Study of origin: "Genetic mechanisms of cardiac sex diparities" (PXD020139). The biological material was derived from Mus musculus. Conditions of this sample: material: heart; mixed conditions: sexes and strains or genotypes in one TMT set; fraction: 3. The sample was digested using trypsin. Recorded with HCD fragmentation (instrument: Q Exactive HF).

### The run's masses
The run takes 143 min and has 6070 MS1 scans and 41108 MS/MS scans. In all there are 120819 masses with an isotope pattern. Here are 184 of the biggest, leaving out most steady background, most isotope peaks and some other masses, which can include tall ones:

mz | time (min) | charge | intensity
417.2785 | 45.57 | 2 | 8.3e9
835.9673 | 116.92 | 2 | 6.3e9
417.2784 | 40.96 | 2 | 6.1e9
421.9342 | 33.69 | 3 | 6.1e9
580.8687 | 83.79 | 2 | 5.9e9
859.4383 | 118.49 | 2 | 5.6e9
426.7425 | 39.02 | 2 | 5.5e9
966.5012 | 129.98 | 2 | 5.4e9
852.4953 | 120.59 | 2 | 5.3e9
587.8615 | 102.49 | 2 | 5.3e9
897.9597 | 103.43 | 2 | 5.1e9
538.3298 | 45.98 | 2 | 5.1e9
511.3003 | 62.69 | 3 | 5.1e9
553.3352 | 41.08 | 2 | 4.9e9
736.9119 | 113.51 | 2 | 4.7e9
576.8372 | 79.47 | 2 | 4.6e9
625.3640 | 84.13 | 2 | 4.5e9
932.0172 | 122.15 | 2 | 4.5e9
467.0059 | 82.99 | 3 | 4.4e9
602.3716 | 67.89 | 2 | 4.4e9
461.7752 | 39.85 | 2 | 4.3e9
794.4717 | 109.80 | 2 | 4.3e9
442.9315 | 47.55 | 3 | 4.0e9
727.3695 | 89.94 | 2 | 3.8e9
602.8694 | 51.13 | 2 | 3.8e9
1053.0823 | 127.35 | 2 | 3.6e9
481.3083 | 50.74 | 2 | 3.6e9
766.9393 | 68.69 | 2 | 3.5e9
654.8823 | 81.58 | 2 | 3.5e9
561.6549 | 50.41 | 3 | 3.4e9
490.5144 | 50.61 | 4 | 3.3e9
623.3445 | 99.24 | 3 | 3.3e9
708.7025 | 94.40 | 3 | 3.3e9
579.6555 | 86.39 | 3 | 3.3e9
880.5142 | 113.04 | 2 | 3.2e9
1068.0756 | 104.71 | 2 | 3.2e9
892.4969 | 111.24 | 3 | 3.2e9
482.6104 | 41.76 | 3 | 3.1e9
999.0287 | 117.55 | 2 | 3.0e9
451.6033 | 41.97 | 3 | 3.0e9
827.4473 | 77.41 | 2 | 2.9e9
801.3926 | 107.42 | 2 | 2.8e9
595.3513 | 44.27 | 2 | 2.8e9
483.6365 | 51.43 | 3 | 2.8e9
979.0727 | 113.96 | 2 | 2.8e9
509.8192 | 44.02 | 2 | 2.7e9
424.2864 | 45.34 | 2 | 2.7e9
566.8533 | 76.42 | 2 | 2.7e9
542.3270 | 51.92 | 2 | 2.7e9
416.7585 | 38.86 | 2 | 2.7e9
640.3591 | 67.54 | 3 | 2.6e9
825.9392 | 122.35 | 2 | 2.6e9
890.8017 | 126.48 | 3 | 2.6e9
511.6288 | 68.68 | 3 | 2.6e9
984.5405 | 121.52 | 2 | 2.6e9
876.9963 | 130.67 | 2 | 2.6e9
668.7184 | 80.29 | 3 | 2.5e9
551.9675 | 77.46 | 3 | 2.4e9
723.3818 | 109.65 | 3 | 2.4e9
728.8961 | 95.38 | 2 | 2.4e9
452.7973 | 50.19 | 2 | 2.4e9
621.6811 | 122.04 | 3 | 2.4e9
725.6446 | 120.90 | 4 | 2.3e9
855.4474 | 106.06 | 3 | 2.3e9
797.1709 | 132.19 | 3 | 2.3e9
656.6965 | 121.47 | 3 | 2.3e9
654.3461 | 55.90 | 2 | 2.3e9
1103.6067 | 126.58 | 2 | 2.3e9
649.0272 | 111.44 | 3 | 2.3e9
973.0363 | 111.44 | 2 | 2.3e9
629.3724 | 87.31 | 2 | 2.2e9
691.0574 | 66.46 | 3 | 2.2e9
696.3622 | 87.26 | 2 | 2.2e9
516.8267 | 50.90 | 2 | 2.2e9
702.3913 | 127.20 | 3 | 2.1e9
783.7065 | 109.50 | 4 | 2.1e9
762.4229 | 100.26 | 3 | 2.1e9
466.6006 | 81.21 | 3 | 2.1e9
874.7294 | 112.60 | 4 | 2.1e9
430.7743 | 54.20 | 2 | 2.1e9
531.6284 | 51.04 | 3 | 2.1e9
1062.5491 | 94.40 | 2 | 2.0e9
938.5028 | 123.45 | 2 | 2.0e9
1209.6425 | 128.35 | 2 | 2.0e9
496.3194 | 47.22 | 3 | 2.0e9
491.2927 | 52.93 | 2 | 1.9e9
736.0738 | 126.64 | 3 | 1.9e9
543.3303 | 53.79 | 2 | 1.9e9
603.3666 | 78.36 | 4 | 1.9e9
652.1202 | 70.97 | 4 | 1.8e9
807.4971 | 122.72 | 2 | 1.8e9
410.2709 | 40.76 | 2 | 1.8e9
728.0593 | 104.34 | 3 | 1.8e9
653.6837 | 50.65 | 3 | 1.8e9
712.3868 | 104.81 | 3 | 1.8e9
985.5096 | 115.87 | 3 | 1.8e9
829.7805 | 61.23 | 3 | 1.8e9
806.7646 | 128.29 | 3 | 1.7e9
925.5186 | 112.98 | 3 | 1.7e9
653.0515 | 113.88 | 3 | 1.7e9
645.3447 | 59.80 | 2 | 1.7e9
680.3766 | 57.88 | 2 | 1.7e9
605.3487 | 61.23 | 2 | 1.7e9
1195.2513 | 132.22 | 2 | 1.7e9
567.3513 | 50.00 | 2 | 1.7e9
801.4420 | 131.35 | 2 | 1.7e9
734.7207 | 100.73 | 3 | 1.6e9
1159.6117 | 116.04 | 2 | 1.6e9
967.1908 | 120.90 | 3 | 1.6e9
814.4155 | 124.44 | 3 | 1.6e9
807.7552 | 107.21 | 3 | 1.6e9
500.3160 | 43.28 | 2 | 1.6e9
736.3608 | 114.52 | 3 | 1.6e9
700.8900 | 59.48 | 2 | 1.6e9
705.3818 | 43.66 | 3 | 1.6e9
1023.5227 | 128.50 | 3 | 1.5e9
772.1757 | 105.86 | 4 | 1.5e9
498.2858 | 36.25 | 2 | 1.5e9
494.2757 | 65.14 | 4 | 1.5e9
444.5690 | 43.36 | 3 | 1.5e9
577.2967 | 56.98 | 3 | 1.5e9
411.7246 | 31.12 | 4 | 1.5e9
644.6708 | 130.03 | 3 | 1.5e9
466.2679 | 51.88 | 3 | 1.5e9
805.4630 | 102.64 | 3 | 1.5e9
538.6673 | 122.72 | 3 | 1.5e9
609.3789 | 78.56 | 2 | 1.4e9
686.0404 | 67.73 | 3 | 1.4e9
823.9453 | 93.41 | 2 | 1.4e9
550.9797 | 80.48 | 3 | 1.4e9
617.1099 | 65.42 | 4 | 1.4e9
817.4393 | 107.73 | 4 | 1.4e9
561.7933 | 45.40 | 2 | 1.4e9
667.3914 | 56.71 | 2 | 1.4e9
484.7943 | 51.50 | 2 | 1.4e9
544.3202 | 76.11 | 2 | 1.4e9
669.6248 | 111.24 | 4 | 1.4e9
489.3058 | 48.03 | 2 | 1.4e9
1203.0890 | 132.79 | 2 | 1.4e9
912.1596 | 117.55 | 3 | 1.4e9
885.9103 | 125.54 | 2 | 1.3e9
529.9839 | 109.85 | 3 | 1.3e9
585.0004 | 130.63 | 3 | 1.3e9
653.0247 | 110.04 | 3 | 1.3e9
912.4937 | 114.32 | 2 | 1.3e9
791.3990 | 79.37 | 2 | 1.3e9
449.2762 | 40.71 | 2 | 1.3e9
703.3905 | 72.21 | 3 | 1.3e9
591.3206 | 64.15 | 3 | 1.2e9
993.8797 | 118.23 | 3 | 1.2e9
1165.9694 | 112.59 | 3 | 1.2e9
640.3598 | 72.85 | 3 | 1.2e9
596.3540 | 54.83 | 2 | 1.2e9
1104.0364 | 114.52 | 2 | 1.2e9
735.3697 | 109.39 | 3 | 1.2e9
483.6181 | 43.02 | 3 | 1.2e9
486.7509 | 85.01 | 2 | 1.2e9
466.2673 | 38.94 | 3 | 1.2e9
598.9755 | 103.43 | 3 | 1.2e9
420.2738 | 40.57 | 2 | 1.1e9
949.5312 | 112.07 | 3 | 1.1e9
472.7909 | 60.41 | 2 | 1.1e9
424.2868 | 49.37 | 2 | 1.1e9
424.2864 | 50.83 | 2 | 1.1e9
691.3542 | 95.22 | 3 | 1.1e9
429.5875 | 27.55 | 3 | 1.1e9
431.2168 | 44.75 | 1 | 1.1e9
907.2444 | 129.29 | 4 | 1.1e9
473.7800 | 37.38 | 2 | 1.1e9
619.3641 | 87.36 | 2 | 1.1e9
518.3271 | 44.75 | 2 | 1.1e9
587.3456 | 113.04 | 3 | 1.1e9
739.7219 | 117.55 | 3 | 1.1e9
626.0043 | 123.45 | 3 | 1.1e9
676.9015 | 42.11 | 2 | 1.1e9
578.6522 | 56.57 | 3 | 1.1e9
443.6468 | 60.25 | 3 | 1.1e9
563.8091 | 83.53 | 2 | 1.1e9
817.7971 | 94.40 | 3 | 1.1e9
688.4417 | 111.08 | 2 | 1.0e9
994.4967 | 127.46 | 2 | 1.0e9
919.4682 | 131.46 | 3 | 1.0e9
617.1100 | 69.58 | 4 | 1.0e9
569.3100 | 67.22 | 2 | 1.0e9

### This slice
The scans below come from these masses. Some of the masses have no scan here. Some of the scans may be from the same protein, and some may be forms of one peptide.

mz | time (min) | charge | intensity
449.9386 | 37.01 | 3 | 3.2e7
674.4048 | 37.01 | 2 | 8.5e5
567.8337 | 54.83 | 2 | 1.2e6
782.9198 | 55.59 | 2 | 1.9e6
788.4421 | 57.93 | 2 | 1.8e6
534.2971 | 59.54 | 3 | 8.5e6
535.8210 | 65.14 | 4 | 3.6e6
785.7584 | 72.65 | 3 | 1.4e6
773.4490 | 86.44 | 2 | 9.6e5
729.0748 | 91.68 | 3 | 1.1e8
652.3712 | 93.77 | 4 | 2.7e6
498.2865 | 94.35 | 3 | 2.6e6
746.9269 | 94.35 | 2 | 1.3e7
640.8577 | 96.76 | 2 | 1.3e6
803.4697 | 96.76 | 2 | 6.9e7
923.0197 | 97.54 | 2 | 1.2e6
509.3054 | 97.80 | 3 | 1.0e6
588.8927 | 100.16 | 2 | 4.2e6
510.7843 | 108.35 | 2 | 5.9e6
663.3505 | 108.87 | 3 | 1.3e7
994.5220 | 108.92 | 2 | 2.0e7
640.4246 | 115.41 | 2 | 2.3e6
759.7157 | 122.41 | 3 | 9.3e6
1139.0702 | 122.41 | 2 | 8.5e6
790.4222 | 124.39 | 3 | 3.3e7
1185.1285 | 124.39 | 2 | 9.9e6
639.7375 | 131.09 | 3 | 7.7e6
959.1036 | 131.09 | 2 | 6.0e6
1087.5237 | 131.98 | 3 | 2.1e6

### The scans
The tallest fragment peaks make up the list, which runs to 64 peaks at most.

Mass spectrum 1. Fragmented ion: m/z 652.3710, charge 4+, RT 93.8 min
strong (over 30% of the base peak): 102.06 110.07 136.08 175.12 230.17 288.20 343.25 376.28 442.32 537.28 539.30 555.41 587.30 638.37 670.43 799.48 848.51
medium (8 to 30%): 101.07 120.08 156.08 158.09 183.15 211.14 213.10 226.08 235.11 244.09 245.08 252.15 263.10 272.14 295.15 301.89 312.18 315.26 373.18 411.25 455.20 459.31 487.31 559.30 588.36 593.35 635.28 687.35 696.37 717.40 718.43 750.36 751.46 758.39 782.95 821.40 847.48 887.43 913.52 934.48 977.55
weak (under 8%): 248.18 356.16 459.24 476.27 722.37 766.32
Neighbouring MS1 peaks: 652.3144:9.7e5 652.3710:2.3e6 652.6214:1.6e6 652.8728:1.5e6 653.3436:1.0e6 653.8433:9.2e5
Candidate sequences:
- [TMT6plex]-LVLDENEETK[TMT6plex]EPLVQVHR	99%
Fragment ions: 101.07 = Q immonium, 102.06 = E immonium, 110.07 = H immonium, 158.09 = y1-NH3, 175.12 = y1, 183.15 = int PL-CO, 211.14 = int PL, 226.08 = int EN-H2O, 230.17 = tag ion, 244.09 = int EN, 245.08 = int DE, 295.15 = y2-NH3, 312.18 = y2, 315.26 = a1, 343.25 = b1, 411.25 = y3, 442.32 = b2, 459.31 = int TK[TMT6plex], 487.31 = int K[TMT6plex]E, 539.30 = y4, 555.41 = b3, 588.36 = int ETK[TMT6plex], 638.37 = y5, 670.43 = b4, 717.40 = int EETK[TMT6plex], 718.43 = y10++, 751.46 = y6, 782.95 = y11++, 799.48 = b5, 847.48 = y12++, 848.51 = y7, 913.52 = b6, 977.55 = y8

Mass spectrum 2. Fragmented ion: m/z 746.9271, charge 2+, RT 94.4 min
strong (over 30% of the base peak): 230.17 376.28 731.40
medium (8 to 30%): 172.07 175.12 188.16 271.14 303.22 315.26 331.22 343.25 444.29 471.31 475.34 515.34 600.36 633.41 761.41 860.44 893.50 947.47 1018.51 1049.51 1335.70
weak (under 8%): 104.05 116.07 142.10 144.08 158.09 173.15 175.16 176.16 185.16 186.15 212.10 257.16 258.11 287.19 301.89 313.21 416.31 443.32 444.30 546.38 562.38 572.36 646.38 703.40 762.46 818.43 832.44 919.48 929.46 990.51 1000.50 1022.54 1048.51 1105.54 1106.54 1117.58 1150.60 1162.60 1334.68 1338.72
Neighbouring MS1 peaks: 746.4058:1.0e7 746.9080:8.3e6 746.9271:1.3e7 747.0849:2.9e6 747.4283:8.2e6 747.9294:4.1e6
Candidate sequences:
- [TMT6plex]-LQEMESAVK[TMT6plex]	99%
Fragment ions: 104.05 = M immonium, 230.17 = tag ion, 315.26 = a1, 343.25 = b1, 376.28 = y1, 443.32 = a2, 471.31 = b2, 475.34 = y2, 546.38 = y3, 572.36 = a3, 600.36 = b3, 633.41 = y4, 762.46 = y5, 832.44 = a5, 860.44 = b5, 893.50 = y6, 919.48 = a6, 929.46 = b6-H2O, 947.47 = b6, 990.51 = a7, 1000.50 = b7-H2O, 1018.51 = b7, 1022.54 = y7, 1117.58 = b8, 1150.60 = y8

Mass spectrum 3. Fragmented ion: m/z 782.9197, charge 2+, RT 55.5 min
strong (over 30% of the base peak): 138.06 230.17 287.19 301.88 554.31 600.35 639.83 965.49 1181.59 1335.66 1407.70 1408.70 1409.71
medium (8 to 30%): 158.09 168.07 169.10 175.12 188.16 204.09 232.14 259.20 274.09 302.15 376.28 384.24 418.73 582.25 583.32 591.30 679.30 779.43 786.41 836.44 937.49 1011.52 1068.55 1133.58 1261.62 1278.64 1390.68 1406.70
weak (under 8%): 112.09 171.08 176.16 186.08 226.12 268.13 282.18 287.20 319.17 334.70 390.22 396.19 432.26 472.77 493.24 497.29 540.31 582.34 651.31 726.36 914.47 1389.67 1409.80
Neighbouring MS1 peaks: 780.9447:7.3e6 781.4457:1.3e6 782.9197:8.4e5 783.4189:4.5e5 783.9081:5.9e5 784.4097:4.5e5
Candidate sequences:
- [TMT6plex]-GPP[Oxidation]GPQGEPALSGR	90%
Fragment ions: 112.09 = R-NH3 immonium, 158.09 = y1-NH3, 169.10 = int PA, 171.08 = int P[Oxidation]G, 175.12 = y1, 226.12 = int PQ, 230.17 = tag ion, 232.14 = y2, 259.20 = a1, 268.13 = int PP[Oxidation]G, 282.18 = int PAL, 287.19 = b1, 302.15 = y3-NH3, 319.17 = y3, 384.24 = b2, 396.19 = int P[Oxidation]GPQ, 432.26 = y4, 493.24 = int PP[Oxidation]GPQ, 497.29 = b3, 554.31 = b4, 582.25 = int P[Oxidation]GPQGE, 582.34 = y6-H2O, 583.32 = y6-NH3, 591.30 = y12++, 600.35 = y6, 639.83 = y13++, 779.43 = b6, 786.41 = y8, 836.44 = b7, 914.47 = y9, 937.49 = a8, 965.49 = b8, 1011.52 = y10, 1068.55 = y11, 1133.58 = b10, 1181.59 = y12, 1261.62 = y13-NH3, 1278.64 = y13

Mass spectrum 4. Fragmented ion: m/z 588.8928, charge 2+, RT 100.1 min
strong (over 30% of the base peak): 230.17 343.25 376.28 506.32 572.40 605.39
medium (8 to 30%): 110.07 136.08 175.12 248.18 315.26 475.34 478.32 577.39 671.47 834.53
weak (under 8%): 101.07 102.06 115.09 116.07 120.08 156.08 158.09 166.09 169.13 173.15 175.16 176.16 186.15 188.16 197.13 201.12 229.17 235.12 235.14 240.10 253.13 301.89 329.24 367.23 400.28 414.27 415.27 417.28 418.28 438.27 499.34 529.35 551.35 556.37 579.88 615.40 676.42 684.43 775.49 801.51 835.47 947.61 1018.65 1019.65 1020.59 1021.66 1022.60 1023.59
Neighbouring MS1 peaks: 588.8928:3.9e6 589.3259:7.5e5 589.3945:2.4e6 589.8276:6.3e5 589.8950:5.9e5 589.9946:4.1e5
Candidate sequences: no peptide assigned

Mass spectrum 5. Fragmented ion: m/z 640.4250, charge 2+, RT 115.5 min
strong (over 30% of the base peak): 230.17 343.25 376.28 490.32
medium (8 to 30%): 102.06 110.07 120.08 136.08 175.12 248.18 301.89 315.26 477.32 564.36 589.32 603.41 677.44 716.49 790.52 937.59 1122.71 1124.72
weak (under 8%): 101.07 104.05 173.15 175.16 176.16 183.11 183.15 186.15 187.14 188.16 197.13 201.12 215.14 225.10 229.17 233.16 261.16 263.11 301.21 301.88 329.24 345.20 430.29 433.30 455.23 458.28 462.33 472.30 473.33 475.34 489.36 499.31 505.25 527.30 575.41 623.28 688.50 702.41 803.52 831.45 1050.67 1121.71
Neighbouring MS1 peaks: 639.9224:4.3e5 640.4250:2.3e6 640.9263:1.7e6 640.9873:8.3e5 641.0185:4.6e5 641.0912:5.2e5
Candidate sequences:
- [TMT6plex]-LFIISTK[TMT6plex]	99%
Fragment ions: 120.08 = F immonium, 183.11 = int IS-H2O, 201.12 = int IS, 230.17 = tag ion, 233.16 = int FI-CO, 261.16 = int FI, 315.26 = a1, 343.25 = b1, 376.28 = y1, 462.33 = a2, 477.32 = y2, 490.32 = b2, 564.36 = y3, 575.41 = a3, 603.41 = b3, 677.44 = y4, 688.50 = a4, 716.49 = b4, 790.52 = y5, 803.52 = b5, 937.59 = y6

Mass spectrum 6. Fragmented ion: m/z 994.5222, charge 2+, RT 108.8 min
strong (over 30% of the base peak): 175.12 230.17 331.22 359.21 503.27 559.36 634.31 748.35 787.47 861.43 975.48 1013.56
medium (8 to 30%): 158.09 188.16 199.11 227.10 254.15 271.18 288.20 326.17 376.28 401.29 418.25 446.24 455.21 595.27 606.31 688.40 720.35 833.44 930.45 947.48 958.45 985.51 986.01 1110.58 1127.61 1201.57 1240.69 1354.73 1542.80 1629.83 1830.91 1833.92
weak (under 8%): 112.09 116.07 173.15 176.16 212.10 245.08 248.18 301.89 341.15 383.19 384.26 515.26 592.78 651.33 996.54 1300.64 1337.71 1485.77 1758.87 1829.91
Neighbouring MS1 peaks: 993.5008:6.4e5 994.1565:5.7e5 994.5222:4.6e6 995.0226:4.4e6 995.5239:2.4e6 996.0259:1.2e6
Candidate sequences:
- [TMT6plex]-ESGMNLNPEVEGTLIR	99%
Fragment ions: 112.09 = R-NH3 immonium, 158.09 = y1-NH3, 175.12 = y1, 199.11 = int PE-CO, 212.10 = int NP, 227.10 = int PE, 230.17 = tag ion, 271.18 = y2-NH3, 288.20 = y2, 326.17 = int PEV, 331.22 = a1, 341.15 = int NPE, 359.21 = b1, 384.26 = y3-NH3, 401.29 = y3, 418.25 = a2, 446.24 = b2, 455.21 = int PEVE, 503.27 = b3, 559.36 = y5, 606.31 = a4, 634.31 = b4, 688.40 = y6, 720.35 = a5, 748.35 = b5, 787.47 = y7, 833.44 = a6, 861.43 = b6, 947.48 = a7, 958.45 = b7-NH3, 975.48 = b7, 985.51 = prec-H2O++, 986.01 = prec-NH3++, 996.54 = y9-NH3, 1013.56 = y9, 1110.58 = y10-NH3, 1127.61 = y10, 1201.57 = b9, 1240.69 = y11, 1300.64 = b10, 1337.71 = y12-NH3, 1354.73 = y12, 1485.77 = y13, 1542.80 = y14, 1629.83 = y15

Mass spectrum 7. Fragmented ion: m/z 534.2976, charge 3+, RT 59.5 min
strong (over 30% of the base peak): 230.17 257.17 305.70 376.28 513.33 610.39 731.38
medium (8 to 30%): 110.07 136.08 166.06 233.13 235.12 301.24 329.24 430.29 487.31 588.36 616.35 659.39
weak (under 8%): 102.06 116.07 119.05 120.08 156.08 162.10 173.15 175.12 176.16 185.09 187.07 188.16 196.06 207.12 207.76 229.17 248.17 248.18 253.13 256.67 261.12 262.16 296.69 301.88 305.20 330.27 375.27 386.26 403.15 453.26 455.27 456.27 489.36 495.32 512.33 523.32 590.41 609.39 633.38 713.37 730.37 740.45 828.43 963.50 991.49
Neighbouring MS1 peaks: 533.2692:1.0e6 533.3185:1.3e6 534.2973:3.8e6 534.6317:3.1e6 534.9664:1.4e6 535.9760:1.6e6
Candidate sequences:
- [TMT6plex]-VTGEDPYPHK[TMT6plex]	99%
Fragment ions: 102.06 = E immonium, 110.07 = H immonium, 136.08 = Y immonium, 187.07 = int GE, 207.12 = int PH-CO, 230.17 = tag ion, 233.13 = int PY-CO, 235.12 = int PH, 257.17 = y2++, 261.12 = int PY, 301.24 = a1, 305.70 = y3++, 329.24 = b1, 376.28 = y1, 403.15 = int TGED, 430.29 = b2, 487.31 = b3, 495.32 = y2-H2O, 513.33 = y2, 588.36 = a4, 610.39 = y3, 616.35 = b4, 713.37 = b5-H2O, 731.38 = b5, 828.43 = b6, 963.50 = a7, 991.49 = b7

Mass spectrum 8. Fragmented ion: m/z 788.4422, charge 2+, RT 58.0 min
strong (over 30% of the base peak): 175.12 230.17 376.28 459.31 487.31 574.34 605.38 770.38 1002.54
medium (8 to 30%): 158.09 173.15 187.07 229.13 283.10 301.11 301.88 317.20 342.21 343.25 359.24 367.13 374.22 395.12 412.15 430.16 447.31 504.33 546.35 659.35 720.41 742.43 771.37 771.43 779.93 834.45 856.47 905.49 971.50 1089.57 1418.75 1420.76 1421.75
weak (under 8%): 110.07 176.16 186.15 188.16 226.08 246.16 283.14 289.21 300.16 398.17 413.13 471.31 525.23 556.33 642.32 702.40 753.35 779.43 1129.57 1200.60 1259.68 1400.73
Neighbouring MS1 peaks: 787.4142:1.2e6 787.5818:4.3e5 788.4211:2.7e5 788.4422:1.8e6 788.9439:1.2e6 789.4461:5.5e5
Candidate sequences:
- [TMT6plex]-SGLSPANDTGAK[TMT6plex]	99%
Fragment ions: 230.17 = tag ion, 283.14 = int PAN, 289.21 = a1, 301.11 = int AND, 317.20 = b1, 374.22 = b2, 376.28 = y1, 398.17 = int PAND, 447.31 = y2, 459.31 = a3, 487.31 = b3, 504.33 = y3, 546.35 = a4, 556.33 = b4-H2O, 574.34 = b4, 605.38 = y4, 702.40 = y5-H2O, 720.41 = y5, 742.43 = b6, 779.43 = prec-H2O++, 779.93 = prec-NH3++, 834.45 = y6, 856.47 = b7, 905.49 = y7, 971.50 = b8, 1002.54 = y8, 1089.57 = y9, 1129.57 = b10, 1200.60 = b11, 1259.68 = y11

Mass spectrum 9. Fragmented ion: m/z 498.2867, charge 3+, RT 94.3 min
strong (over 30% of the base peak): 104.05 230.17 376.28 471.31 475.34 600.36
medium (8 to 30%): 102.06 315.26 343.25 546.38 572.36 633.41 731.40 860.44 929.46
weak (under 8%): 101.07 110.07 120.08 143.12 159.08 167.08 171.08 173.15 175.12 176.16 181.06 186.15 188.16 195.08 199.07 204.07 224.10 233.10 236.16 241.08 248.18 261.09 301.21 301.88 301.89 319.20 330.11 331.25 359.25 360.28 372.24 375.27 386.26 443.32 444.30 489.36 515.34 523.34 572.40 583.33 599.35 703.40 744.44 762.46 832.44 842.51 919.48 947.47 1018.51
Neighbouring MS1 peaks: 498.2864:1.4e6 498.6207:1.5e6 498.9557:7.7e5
Same neutral mass as scan 2, at another charge and at about the same time. Recurring here: scan 2's b5, b6, b7, y1, y2, y3, y4 and y5.
Candidate sequences:
- [TMT6plex]-LQEMESAVK[TMT6plex]	99%
Fragment ions: 101.07 = Q immonium, 102.06 = E immonium, 104.05 = M immonium, 159.08 = int SA, 230.17 = tag ion, 233.10 = int EM-CO, 261.09 = int EM, 315.26 = a1, 343.25 = b1, 359.25 = y1-NH3, 376.28 = y1, 443.32 = a2, 471.31 = b2, 475.34 = y2, 546.38 = y3, 572.36 = a3, 583.33 = b3-NH3, 600.36 = b3, 633.41 = y4, 703.40 = a4, 731.40 = b4, 744.44 = y5-H2O, 762.46 = y5, 832.44 = a5, 860.44 = b5, 919.48 = a6, 929.46 = b6-H2O, 947.47 = b6, 1018.51 = b7

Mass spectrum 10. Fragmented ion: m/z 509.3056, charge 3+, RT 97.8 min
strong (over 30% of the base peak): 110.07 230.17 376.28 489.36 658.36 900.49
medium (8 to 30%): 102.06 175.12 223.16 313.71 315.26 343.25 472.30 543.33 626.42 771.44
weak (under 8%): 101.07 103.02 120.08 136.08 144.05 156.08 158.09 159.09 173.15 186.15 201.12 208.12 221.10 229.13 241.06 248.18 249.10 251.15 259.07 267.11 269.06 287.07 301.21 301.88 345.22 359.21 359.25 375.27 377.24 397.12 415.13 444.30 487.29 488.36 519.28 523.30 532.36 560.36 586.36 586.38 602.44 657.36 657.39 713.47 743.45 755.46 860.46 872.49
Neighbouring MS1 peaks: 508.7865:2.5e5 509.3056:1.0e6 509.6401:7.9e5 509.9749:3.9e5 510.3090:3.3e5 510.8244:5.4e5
Candidate sequences:
- [TMT6plex]-IEADLEHLK[TMT6plex]	99%
Fragment ions: 102.06 = E immonium, 110.07 = H immonium, 223.16 = int HL-CO, 230.17 = tag ion, 249.10 = int EH-H2O, 251.15 = int HL, 267.11 = int EH, 313.71 = y3++, 315.26 = a1, 343.25 = b1, 359.25 = y1-NH3, 376.28 = y1, 444.30 = a2, 472.30 = b2, 489.36 = y2, 519.28 = b7++, 543.33 = b3, 626.42 = y3, 658.36 = b4, 743.45 = a5, 755.46 = y4, 771.44 = b5, 872.49 = a6, 900.49 = b6

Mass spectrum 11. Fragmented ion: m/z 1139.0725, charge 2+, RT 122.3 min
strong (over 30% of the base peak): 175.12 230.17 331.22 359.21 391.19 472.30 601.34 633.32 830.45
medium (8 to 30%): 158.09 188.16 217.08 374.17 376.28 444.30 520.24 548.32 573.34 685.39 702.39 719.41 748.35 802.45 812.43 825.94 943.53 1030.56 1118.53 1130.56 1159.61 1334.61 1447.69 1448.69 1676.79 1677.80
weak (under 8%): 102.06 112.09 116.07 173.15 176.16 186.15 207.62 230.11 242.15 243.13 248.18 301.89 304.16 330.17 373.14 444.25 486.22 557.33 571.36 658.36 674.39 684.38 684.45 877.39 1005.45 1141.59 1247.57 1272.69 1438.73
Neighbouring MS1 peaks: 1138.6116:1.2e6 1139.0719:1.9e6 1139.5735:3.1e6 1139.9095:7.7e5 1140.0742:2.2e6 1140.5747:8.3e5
Candidate sequences:
- [TMT6plex]-ELETQISELQEDLESER	99%
Fragment ions: 102.06 = E immonium, 112.09 = R-NH3 immonium, 158.09 = y1-NH3, 175.12 = y1, 217.08 = int SE, 230.11 = int TQ, 230.17 = tag ion, 242.15 = int QI, 243.13 = int LE, 304.16 = y2, 330.17 = int ISE, 331.22 = a1, 359.21 = b1, 373.14 = int QED, 374.17 = y3-NH3, 391.19 = y3, 444.30 = a2, 472.30 = b2, 486.22 = int LQED, 520.24 = y4, 573.34 = a3, 601.34 = b3, 633.32 = y5, 674.39 = a4, 684.38 = b4-H2O, 702.39 = b4, 748.35 = y6, 802.45 = a5, 812.43 = b5-H2O, 830.45 = b5, 877.39 = y7, 943.53 = b6, 1005.45 = y8, 1030.56 = b7, 1118.53 = y9, 1130.56 = prec-NH3++, 1141.59 = b8-H2O, 1159.61 = b8, 1247.57 = y10, 1272.69 = b9, 1334.61 = y11, 1447.69 = y12, 1448.69 = y12 isotope, 1676.79 = y14, 1677.80 = y14 isotope

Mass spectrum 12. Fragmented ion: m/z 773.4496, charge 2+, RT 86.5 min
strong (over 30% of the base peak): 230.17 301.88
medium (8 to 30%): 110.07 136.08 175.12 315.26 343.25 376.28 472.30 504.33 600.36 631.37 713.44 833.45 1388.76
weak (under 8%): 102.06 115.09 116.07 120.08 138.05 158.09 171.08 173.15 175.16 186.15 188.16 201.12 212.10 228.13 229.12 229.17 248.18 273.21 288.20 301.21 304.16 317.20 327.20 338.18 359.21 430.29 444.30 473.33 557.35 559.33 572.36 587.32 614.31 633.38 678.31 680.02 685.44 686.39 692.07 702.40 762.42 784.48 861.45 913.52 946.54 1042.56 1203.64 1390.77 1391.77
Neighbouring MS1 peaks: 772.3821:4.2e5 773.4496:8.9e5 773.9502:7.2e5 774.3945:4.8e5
Candidate sequences:
- [TMT6plex]-LEQIAEEQK[TMT6plex]	99%
Fragment ions: 102.06 = E immonium, 230.17 = tag ion, 315.26 = a1, 343.25 = b1, 376.28 = y1, 444.30 = a2, 472.30 = b2, 504.33 = y2, 572.36 = a3, 600.36 = b3, 633.38 = y3, 685.44 = a4, 713.44 = b4, 762.42 = y4, 784.48 = b5, 833.45 = y5, 913.52 = b6, 946.54 = y6, 1042.56 = b7, 1203.64 = y8

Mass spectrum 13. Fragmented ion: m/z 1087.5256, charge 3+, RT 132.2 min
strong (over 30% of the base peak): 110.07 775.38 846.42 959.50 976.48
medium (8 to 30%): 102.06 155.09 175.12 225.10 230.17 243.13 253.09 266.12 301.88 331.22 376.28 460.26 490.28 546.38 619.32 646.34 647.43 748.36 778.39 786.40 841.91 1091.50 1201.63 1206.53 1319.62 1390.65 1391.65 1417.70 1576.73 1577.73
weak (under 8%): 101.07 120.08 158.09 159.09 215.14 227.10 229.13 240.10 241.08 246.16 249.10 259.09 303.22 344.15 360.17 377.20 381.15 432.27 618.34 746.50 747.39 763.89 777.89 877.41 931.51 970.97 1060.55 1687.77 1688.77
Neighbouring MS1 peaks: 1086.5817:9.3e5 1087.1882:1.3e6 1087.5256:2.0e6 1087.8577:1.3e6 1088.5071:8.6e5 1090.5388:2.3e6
Candidate sequences:
- [TMT6plex]-TEWEALELTDHQWALDDVEEELMAR via the M+2 peak	99%
Fragment ions: 101.07 = Q immonium, 102.06 = E immonium, 110.07 = H immonium, 158.09 = y1-NH3, 159.09 = W immonium, 175.12 = y1, 215.14 = int LT, 225.10 = int DH-CO, 229.13 = y2-NH3, 230.17 = tag ion, 241.08 = int EE-H2O, 243.13 = int LE, 246.16 = y2, 253.09 = int DH, 259.09 = int EE, 266.12 = int HQ, 303.22 = a1, 331.22 = b1, 344.15 = int LDD, 360.17 = y3-NH3, 377.20 = y3, 381.15 = int DHQ, 432.27 = a2, 460.26 = b2, 490.28 = y4, 618.34 = a3, 619.32 = y5, 646.34 = b3, 747.39 = a4, 748.36 = y6, 775.38 = b4, 777.89 = b11++, 778.39 = b11++ isotope, 841.91 = b12++, 846.42 = b5, 877.41 = y7, 931.51 = a6, 959.50 = b6, 976.48 = y8, 1091.50 = y9, 1201.63 = b8, 1206.53 = y10, 1319.62 = y11, 1390.65 = y12, 1391.65 = y12 isotope, 1417.70 = b10, 1576.73 = y13, 1577.73 = y13 isotope, 1687.77 = y14-NH3, 1688.77 = y14-NH3 isotope

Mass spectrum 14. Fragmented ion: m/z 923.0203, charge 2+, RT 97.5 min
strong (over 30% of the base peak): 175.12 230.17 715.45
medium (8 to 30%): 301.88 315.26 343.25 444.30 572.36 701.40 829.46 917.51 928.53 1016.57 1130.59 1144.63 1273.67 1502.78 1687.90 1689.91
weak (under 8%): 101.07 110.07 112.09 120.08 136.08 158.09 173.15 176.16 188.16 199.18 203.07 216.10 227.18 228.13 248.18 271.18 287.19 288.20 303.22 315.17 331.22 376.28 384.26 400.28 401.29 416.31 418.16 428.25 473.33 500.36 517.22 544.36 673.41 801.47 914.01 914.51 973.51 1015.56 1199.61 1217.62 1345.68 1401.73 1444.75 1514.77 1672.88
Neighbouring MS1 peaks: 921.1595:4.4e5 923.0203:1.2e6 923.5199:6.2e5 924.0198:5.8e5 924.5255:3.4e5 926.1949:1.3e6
Candidate sequences:
- [TMT6plex]-LTQEQVSDSQVLIR	99%
Fragment ions: 101.07 = Q immonium, 112.09 = R-NH3 immonium, 158.09 = y1-NH3, 175.12 = y1, 199.18 = int LI-CO, 203.07 = int SD, 216.10 = int SQ, 227.18 = int LI, 228.13 = int QV, 230.17 = tag ion, 271.18 = y2-NH3, 288.20 = y2, 315.17 = int QVS, 315.26 = a1, 343.25 = b1, 384.26 = y3-NH3, 401.29 = y3, 416.31 = a2, 418.16 = int SDSQ, 428.25 = int SQVL, 444.30 = b2, 500.36 = y4, 544.36 = a3, 572.36 = b3, 673.41 = a4, 701.40 = b4, 715.45 = y6, 801.47 = a5, 829.46 = b5, 914.01 = prec-H2O++, 914.51 = prec-NH3++, 917.51 = y8, 928.53 = b6, 1015.56 = b7, 1016.57 = y9, 1130.59 = b8, 1144.63 = y10, 1199.61 = b9-H2O, 1217.62 = b9, 1273.67 = y11, 1345.68 = b10, 1401.73 = y12, 1444.75 = b11, 1502.78 = y13

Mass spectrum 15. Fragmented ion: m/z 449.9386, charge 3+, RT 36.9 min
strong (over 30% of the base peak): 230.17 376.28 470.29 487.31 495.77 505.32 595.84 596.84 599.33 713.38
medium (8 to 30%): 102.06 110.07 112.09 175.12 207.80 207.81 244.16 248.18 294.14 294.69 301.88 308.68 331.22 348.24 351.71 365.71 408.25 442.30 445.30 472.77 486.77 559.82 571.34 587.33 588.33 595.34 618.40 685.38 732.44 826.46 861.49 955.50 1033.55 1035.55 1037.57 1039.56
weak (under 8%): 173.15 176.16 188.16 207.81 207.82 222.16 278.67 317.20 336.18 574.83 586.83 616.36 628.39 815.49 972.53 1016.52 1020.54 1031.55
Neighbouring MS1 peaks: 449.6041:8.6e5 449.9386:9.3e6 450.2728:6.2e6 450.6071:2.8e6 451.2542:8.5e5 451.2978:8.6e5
Candidate sequences:
- [TMT6plex]-TRENLEK[TMT6plex]	99%
Fragment ions: 102.06 = E immonium, 112.09 = R-NH3 immonium, 230.17 = tag ion, 244.16 = b2++, 308.68 = b3++, 331.22 = b1, 365.71 = b4++, 376.28 = y1, 470.29 = b2-NH3, 486.77 = b6++, 487.31 = y2-H2O, 505.32 = y2, 599.33 = b3-NH3, 616.36 = b3, 618.40 = y3, 713.38 = b4-NH3, 732.44 = y4, 826.46 = b5-NH3, 861.49 = y5, 955.50 = b6-NH3, 972.53 = b6

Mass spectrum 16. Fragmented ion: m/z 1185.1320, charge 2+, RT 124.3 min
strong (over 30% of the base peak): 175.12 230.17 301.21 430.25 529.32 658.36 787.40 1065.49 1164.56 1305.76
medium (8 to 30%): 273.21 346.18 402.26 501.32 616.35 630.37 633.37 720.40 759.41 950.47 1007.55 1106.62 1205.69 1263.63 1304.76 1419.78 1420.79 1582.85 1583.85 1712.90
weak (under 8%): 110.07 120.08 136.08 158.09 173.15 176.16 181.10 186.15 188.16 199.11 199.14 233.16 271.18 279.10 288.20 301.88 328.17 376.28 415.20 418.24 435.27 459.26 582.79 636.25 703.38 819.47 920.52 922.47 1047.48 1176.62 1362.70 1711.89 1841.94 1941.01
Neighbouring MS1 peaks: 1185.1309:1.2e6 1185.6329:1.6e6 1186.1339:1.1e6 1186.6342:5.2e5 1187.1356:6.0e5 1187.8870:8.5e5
Candidate sequences:
- [TMT6plex]-AEVEEYDVVVSTVSPTFIR	99%
Fragment ions: 120.08 = F immonium, 136.08 = Y immonium, 158.09 = y1-NH3, 175.12 = y1, 181.10 = int PT-H2O, 199.11 = int PT, 199.14 = int VV, 230.17 = tag ion, 271.18 = y2-NH3, 273.21 = a1, 279.10 = int YD, 288.20 = y2, 301.21 = b1, 328.17 = int PTF-H2O, 346.18 = int PTF, 402.26 = a2, 418.24 = y3-NH3, 430.25 = b2, 435.27 = y3, 459.26 = int PTFI, 501.32 = a3, 529.32 = b3, 616.35 = y5-NH3, 630.37 = a4, 633.37 = y5, 658.36 = b4, 703.38 = y6-NH3, 720.40 = y6, 759.41 = a5, 787.40 = b5, 819.47 = y7, 920.52 = y8, 922.47 = a6, 950.47 = b6, 1007.55 = y9, 1047.48 = b7-H2O, 1065.49 = b7, 1106.62 = y10, 1164.56 = b8, 1176.62 = prec-NH3++, 1205.69 = y11, 1263.63 = b9, 1304.76 = y12, 1305.76 = y12 isotope, 1362.70 = b10, 1419.78 = y13, 1420.79 = y13 isotope, 1582.85 = y14, 1583.85 = y14 isotope, 1711.89 = y15

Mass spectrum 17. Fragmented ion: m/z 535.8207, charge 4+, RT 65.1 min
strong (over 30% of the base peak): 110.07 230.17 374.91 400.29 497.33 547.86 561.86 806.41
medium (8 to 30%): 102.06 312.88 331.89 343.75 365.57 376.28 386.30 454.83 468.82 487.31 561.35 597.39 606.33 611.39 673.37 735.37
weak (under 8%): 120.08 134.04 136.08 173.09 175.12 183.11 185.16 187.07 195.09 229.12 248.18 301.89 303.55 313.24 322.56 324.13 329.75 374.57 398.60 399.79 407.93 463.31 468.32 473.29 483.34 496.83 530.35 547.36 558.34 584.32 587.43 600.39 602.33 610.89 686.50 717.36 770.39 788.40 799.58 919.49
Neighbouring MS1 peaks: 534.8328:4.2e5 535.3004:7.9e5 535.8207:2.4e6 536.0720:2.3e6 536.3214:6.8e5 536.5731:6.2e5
Candidate sequences:
- [TMT6plex]-K[TMT6plex]VLHGEVIAEK[TMT6plex]DD	99%
Fragment ions: 102.06 = E immonium, 110.07 = H immonium, 134.04 = y1, 187.07 = int GE, 195.09 = int HG, 229.12 = int EV, 230.17 = tag ion, 312.88 = b4+++, 324.13 = int HGE, 331.89 = b5+++, 343.75 = b2++, 374.91 = b6+++, 400.29 = b3++, 407.93 = b7+++, 468.82 = b4++, 473.29 = int K[TMT6plex]D, 487.31 = int EK[TMT6plex], 497.33 = b5++, 558.34 = int AEK[TMT6plex], 561.86 = b6++, 584.32 = int EK[TMT6plex]D-H2O, 587.43 = b1, 602.33 = int EK[TMT6plex]D, 606.33 = y3, 611.39 = b7++, 673.37 = int AEK[TMT6plex]D, 686.50 = b2, 717.36 = y4-H2O, 735.37 = y4, 788.40 = y5-H2O, 799.58 = b3, 806.41 = y5, 919.49 = y6

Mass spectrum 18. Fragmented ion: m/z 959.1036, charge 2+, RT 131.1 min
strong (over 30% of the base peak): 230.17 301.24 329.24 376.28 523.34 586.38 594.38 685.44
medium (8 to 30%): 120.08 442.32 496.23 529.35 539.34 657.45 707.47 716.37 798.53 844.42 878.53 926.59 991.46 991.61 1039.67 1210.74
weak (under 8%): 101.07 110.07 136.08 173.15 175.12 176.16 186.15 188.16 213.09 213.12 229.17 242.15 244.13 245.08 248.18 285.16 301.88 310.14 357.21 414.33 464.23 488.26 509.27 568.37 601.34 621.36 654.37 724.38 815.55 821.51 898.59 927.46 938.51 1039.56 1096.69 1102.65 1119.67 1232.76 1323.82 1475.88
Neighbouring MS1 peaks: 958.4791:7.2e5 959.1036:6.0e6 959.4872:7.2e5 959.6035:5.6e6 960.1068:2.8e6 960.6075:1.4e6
Candidate sequences:
- [TMT6plex]-VISGVLQLGNIAFK[TMT6plex]	99%
Fragment ions: 101.07 = Q immonium, 120.08 = F immonium, 230.17 = tag ion, 242.15 = int LQ, 244.13 = int SGV, 285.16 = int LGN, 301.24 = a1, 329.24 = b1, 357.21 = int ISGV, 376.28 = y1, 414.33 = a2, 442.32 = b2, 523.34 = y2, 529.35 = b3, 568.37 = b4-H2O, 586.38 = b4, 594.38 = y3, 657.45 = a5, 685.44 = b5, 707.47 = y4, 798.53 = b6, 821.51 = y5, 878.53 = y6, 898.59 = a7, 926.59 = b7, 991.61 = y7, 1039.67 = b8, 1096.69 = b9, 1102.65 = y8-NH3, 1119.67 = y8, 1210.74 = b10, 1232.76 = y9, 1323.82 = b11, 1475.88 = y12

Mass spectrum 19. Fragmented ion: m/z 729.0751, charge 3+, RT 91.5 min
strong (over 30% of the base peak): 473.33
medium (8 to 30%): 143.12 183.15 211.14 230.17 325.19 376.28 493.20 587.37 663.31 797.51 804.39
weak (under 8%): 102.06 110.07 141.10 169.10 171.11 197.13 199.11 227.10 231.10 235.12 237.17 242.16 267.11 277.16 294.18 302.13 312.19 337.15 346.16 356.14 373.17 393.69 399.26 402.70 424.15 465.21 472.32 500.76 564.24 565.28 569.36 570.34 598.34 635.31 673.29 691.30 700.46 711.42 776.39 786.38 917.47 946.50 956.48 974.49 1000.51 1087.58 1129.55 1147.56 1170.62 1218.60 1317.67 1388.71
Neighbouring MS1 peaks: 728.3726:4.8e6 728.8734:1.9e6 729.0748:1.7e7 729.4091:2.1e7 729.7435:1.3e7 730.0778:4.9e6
Candidate sequences: unknown

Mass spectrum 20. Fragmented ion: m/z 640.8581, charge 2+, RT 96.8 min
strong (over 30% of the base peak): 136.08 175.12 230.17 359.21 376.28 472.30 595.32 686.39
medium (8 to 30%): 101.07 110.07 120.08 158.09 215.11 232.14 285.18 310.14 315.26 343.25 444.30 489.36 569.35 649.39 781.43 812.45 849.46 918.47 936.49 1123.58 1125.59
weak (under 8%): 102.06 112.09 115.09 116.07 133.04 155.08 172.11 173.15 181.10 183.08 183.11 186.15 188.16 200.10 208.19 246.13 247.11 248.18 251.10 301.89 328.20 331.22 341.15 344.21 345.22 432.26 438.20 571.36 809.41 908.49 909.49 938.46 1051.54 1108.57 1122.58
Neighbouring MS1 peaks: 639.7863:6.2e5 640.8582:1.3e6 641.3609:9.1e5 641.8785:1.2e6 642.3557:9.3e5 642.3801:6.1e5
Candidate sequences:
- [TMT6plex]-LEVDYSIGR	99%
Fragment ions: 102.06 = E immonium, 112.09 = R-NH3 immonium, 136.08 = Y immonium, 158.09 = y1-NH3, 175.12 = y1, 215.11 = y2-NH3, 230.17 = tag ion, 232.14 = y2, 251.10 = int YS, 315.26 = a1, 328.20 = y3-NH3, 343.25 = b1, 345.22 = y3, 432.26 = y4, 444.30 = a2, 472.30 = b2, 571.36 = b3, 595.32 = y5, 686.39 = b4, 809.41 = y7, 849.46 = b5, 908.49 = a6, 918.47 = b6-H2O, 936.49 = b6, 938.46 = y8

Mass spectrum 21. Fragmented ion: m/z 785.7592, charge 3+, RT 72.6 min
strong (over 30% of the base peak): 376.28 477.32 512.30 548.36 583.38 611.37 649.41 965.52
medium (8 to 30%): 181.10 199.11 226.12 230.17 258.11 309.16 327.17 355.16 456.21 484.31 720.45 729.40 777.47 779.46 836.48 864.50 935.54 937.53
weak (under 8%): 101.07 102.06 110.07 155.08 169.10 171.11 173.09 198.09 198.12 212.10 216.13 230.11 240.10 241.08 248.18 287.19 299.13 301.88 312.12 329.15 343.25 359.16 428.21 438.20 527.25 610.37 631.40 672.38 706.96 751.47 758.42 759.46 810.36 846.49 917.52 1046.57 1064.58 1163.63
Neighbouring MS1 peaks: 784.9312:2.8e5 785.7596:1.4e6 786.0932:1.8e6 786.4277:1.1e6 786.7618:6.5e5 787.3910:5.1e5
Candidate sequences:
- [TMT6plex]-GPQVPAGEPTQEASGATATK[TMT6plex]	99%
Fragment ions: 101.07 = Q immonium, 102.06 = E immonium, 155.08 = int AT-H2O, 169.10 = int PA, 171.11 = int PT-CO, 173.09 = int AT, 181.10 = int PT-H2O, 198.12 = int PQ-CO, 199.11 = int PT, 212.10 = int TQ-H2O, 226.12 = int PQ, 230.11 = int TQ, 230.17 = tag ion, 240.10 = int QE-H2O, 258.11 = int QE, 287.19 = b1, 309.16 = int PTQ-H2O, 327.17 = int PTQ, 329.15 = int QEA, 355.16 = int PAGE, 359.16 = int TQE, 376.28 = y1, 456.21 = int EPTQ, 477.32 = y2, 484.31 = a3, 512.30 = b3, 527.25 = int PTQEA, 548.36 = y3, 583.38 = a4, 611.37 = b4, 631.40 = y4-H2O, 649.41 = y4, 720.45 = y5, 751.47 = a6, 759.46 = y6-H2O, 777.47 = y6, 779.46 = b6, 836.48 = b7, 846.49 = y7-H2O, 864.50 = y7, 917.52 = y8-H2O, 935.54 = y8, 937.53 = a8, 965.52 = b8, 1046.57 = y9-H2O, 1064.58 = y9, 1163.63 = b10

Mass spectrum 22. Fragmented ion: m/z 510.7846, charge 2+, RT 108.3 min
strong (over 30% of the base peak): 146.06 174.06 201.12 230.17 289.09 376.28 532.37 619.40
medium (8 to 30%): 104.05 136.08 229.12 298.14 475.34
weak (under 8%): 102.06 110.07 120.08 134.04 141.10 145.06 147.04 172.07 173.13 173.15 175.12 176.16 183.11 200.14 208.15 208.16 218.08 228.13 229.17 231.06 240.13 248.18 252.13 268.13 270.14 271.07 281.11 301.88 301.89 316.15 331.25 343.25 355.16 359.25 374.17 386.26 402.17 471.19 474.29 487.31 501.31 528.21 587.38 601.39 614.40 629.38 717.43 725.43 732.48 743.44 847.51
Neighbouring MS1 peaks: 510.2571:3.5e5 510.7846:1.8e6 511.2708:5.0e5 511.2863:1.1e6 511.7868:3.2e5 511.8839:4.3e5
Candidate sequences:
- [Acetyl]-MDLSGVK[TMT6plex]	99%
Fragment ions: 104.05 = M immonium, 145.06 = int SG, 146.06 = a1, 173.13 = int LS-CO, 174.06 = b1, 183.11 = int LS-H2O, 201.12 = int LS, 229.12 = int DL, 230.17 = tag ion, 271.07 = b2-H2O, 289.09 = b2, 298.14 = int DLS-H2O, 316.15 = int DLS, 359.25 = y1-NH3, 374.17 = a3, 376.28 = y1, 402.17 = b3, 471.19 = b4-H2O, 475.34 = y2, 528.21 = b5-H2O, 532.37 = y3, 601.39 = y4-H2O, 619.40 = y4, 732.48 = y5, 847.51 = y6

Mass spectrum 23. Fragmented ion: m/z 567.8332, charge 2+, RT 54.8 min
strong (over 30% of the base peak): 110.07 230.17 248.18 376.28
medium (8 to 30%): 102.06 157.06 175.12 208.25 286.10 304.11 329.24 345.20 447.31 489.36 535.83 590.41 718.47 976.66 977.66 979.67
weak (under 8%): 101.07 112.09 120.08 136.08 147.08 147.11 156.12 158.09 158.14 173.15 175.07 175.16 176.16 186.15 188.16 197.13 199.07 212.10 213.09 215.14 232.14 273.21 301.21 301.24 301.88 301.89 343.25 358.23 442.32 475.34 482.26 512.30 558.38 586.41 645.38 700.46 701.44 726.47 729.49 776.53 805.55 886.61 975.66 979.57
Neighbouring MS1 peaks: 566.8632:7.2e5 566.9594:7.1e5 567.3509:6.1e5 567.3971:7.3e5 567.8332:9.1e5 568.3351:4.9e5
Candidate sequences:
- SSELQTIK[TMT6plex]	99%
Fragment ions: 101.07 = Q immonium, 102.06 = E immonium, 147.08 = a2, 157.06 = b2-H2O, 175.07 = b2, 230.17 = tag ion, 286.10 = b3-H2O, 304.11 = b3, 376.28 = y1, 489.36 = y2, 590.41 = y3, 700.46 = y4-H2O, 701.44 = y4-NH3, 718.47 = y4

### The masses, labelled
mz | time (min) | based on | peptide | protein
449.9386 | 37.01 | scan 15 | [TMT6plex]-TRENLEK[TMT6plex] | Cavin1
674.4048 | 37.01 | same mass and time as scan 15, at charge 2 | [TMT6plex]-TRENLEK[TMT6plex] | Cavin1
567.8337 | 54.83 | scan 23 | SSELQTIK[TMT6plex] | Raly
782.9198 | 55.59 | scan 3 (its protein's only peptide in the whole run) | [TMT6plex]-GPP[Oxidation]GPQGEPALSGR | Col4a3 (rests on one peptide)
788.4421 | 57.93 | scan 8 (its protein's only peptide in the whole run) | [TMT6plex]-SGLSPANDTGAK[TMT6plex] | Nmt1 (rests on one peptide)
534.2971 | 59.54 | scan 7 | [TMT6plex]-VTGEDPYPHK[TMT6plex] | Kars1
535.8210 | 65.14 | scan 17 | [TMT6plex]-K[TMT6plex]VLHGEVIAEK[TMT6plex]DD | Hacd1
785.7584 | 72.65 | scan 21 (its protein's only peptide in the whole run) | [TMT6plex]-GPQVPAGEPTQEASGATATK[TMT6plex] | Abcd1 (rests on one peptide)
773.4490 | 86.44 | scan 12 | [TMT6plex]-LEQIAEEQK[TMT6plex] | Raly
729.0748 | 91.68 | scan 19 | not assigned | -
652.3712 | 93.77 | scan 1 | [TMT6plex]-LVLDENEETK[TMT6plex]EPLVQVHR | Atrx
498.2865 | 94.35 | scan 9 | [TMT6plex]-LQEMESAVK[TMT6plex] | Myh9
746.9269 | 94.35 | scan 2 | [TMT6plex]-LQEMESAVK[TMT6plex] | Myh9
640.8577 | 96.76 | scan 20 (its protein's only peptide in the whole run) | [TMT6plex]-LEVDYSIGR | Cops7a (rests on one peptide)
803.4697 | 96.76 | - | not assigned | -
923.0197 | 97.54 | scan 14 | [TMT6plex]-LTQEQVSDSQVLIR | Emc3
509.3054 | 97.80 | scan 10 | [TMT6plex]-IEADLEHLK[TMT6plex] | Arhgef12
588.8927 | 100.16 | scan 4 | not assigned | -
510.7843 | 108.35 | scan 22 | [Acetyl]-MDLSGVK[TMT6plex] | Rnps1
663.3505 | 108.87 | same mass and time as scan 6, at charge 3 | [TMT6plex]-ESGMNLNPEVEGTLIR | Mrrf
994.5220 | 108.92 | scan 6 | [TMT6plex]-ESGMNLNPEVEGTLIR | Mrrf
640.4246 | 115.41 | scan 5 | [TMT6plex]-LFIISTK[TMT6plex] | Atrx
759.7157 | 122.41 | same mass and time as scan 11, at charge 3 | [TMT6plex]-ELETQISELQEDLESER | Myh9
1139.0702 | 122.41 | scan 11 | [TMT6plex]-ELETQISELQEDLESER | Myh9
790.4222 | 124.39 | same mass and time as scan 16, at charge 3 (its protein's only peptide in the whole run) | [TMT6plex]-AEVEEYDVVVSTVSPTFIR | Dhrs7c (rests on one peptide)
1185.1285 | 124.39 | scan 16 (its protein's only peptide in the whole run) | [TMT6plex]-AEVEEYDVVVSTVSPTFIR | Dhrs7c (rests on one peptide)
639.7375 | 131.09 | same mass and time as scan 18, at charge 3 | [TMT6plex]-VISGVLQLGNIAFK[TMT6plex] | Myh9
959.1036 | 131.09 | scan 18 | [TMT6plex]-VISGVLQLGNIAFK[TMT6plex] | Myh9
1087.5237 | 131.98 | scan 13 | [TMT6plex]-TEWEALELTDHQWALDDVEEELMAR via the M+2 peak | Emc3

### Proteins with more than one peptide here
- Scans 1 and 5: 2 peptides of Transcriptional regulator ATRX (Atrx, Q61687). These scans cover residues 1522-1539 and 2095-2101 of its 2476 residues.
- Scans 2, 9, 11 and 18: 3 peptides of Myosin-9 (Myh9, Q8VDD5). These scans cover residues 342-355, 1108-1124 and 1794-1802 of its 1960 residues.
- Scans 12 and 23: 2 peptides of RNA-binding protein Raly (Raly, Q64012). These scans cover residues 184-191 and 208-216 of its 312 residues.
- Scans 13 and 14: 2 peptides of ER membrane protein complex subunit 3 (Emc3, Q99KI3). These scans cover residues 44-57 and 220-244 of its 261 residues.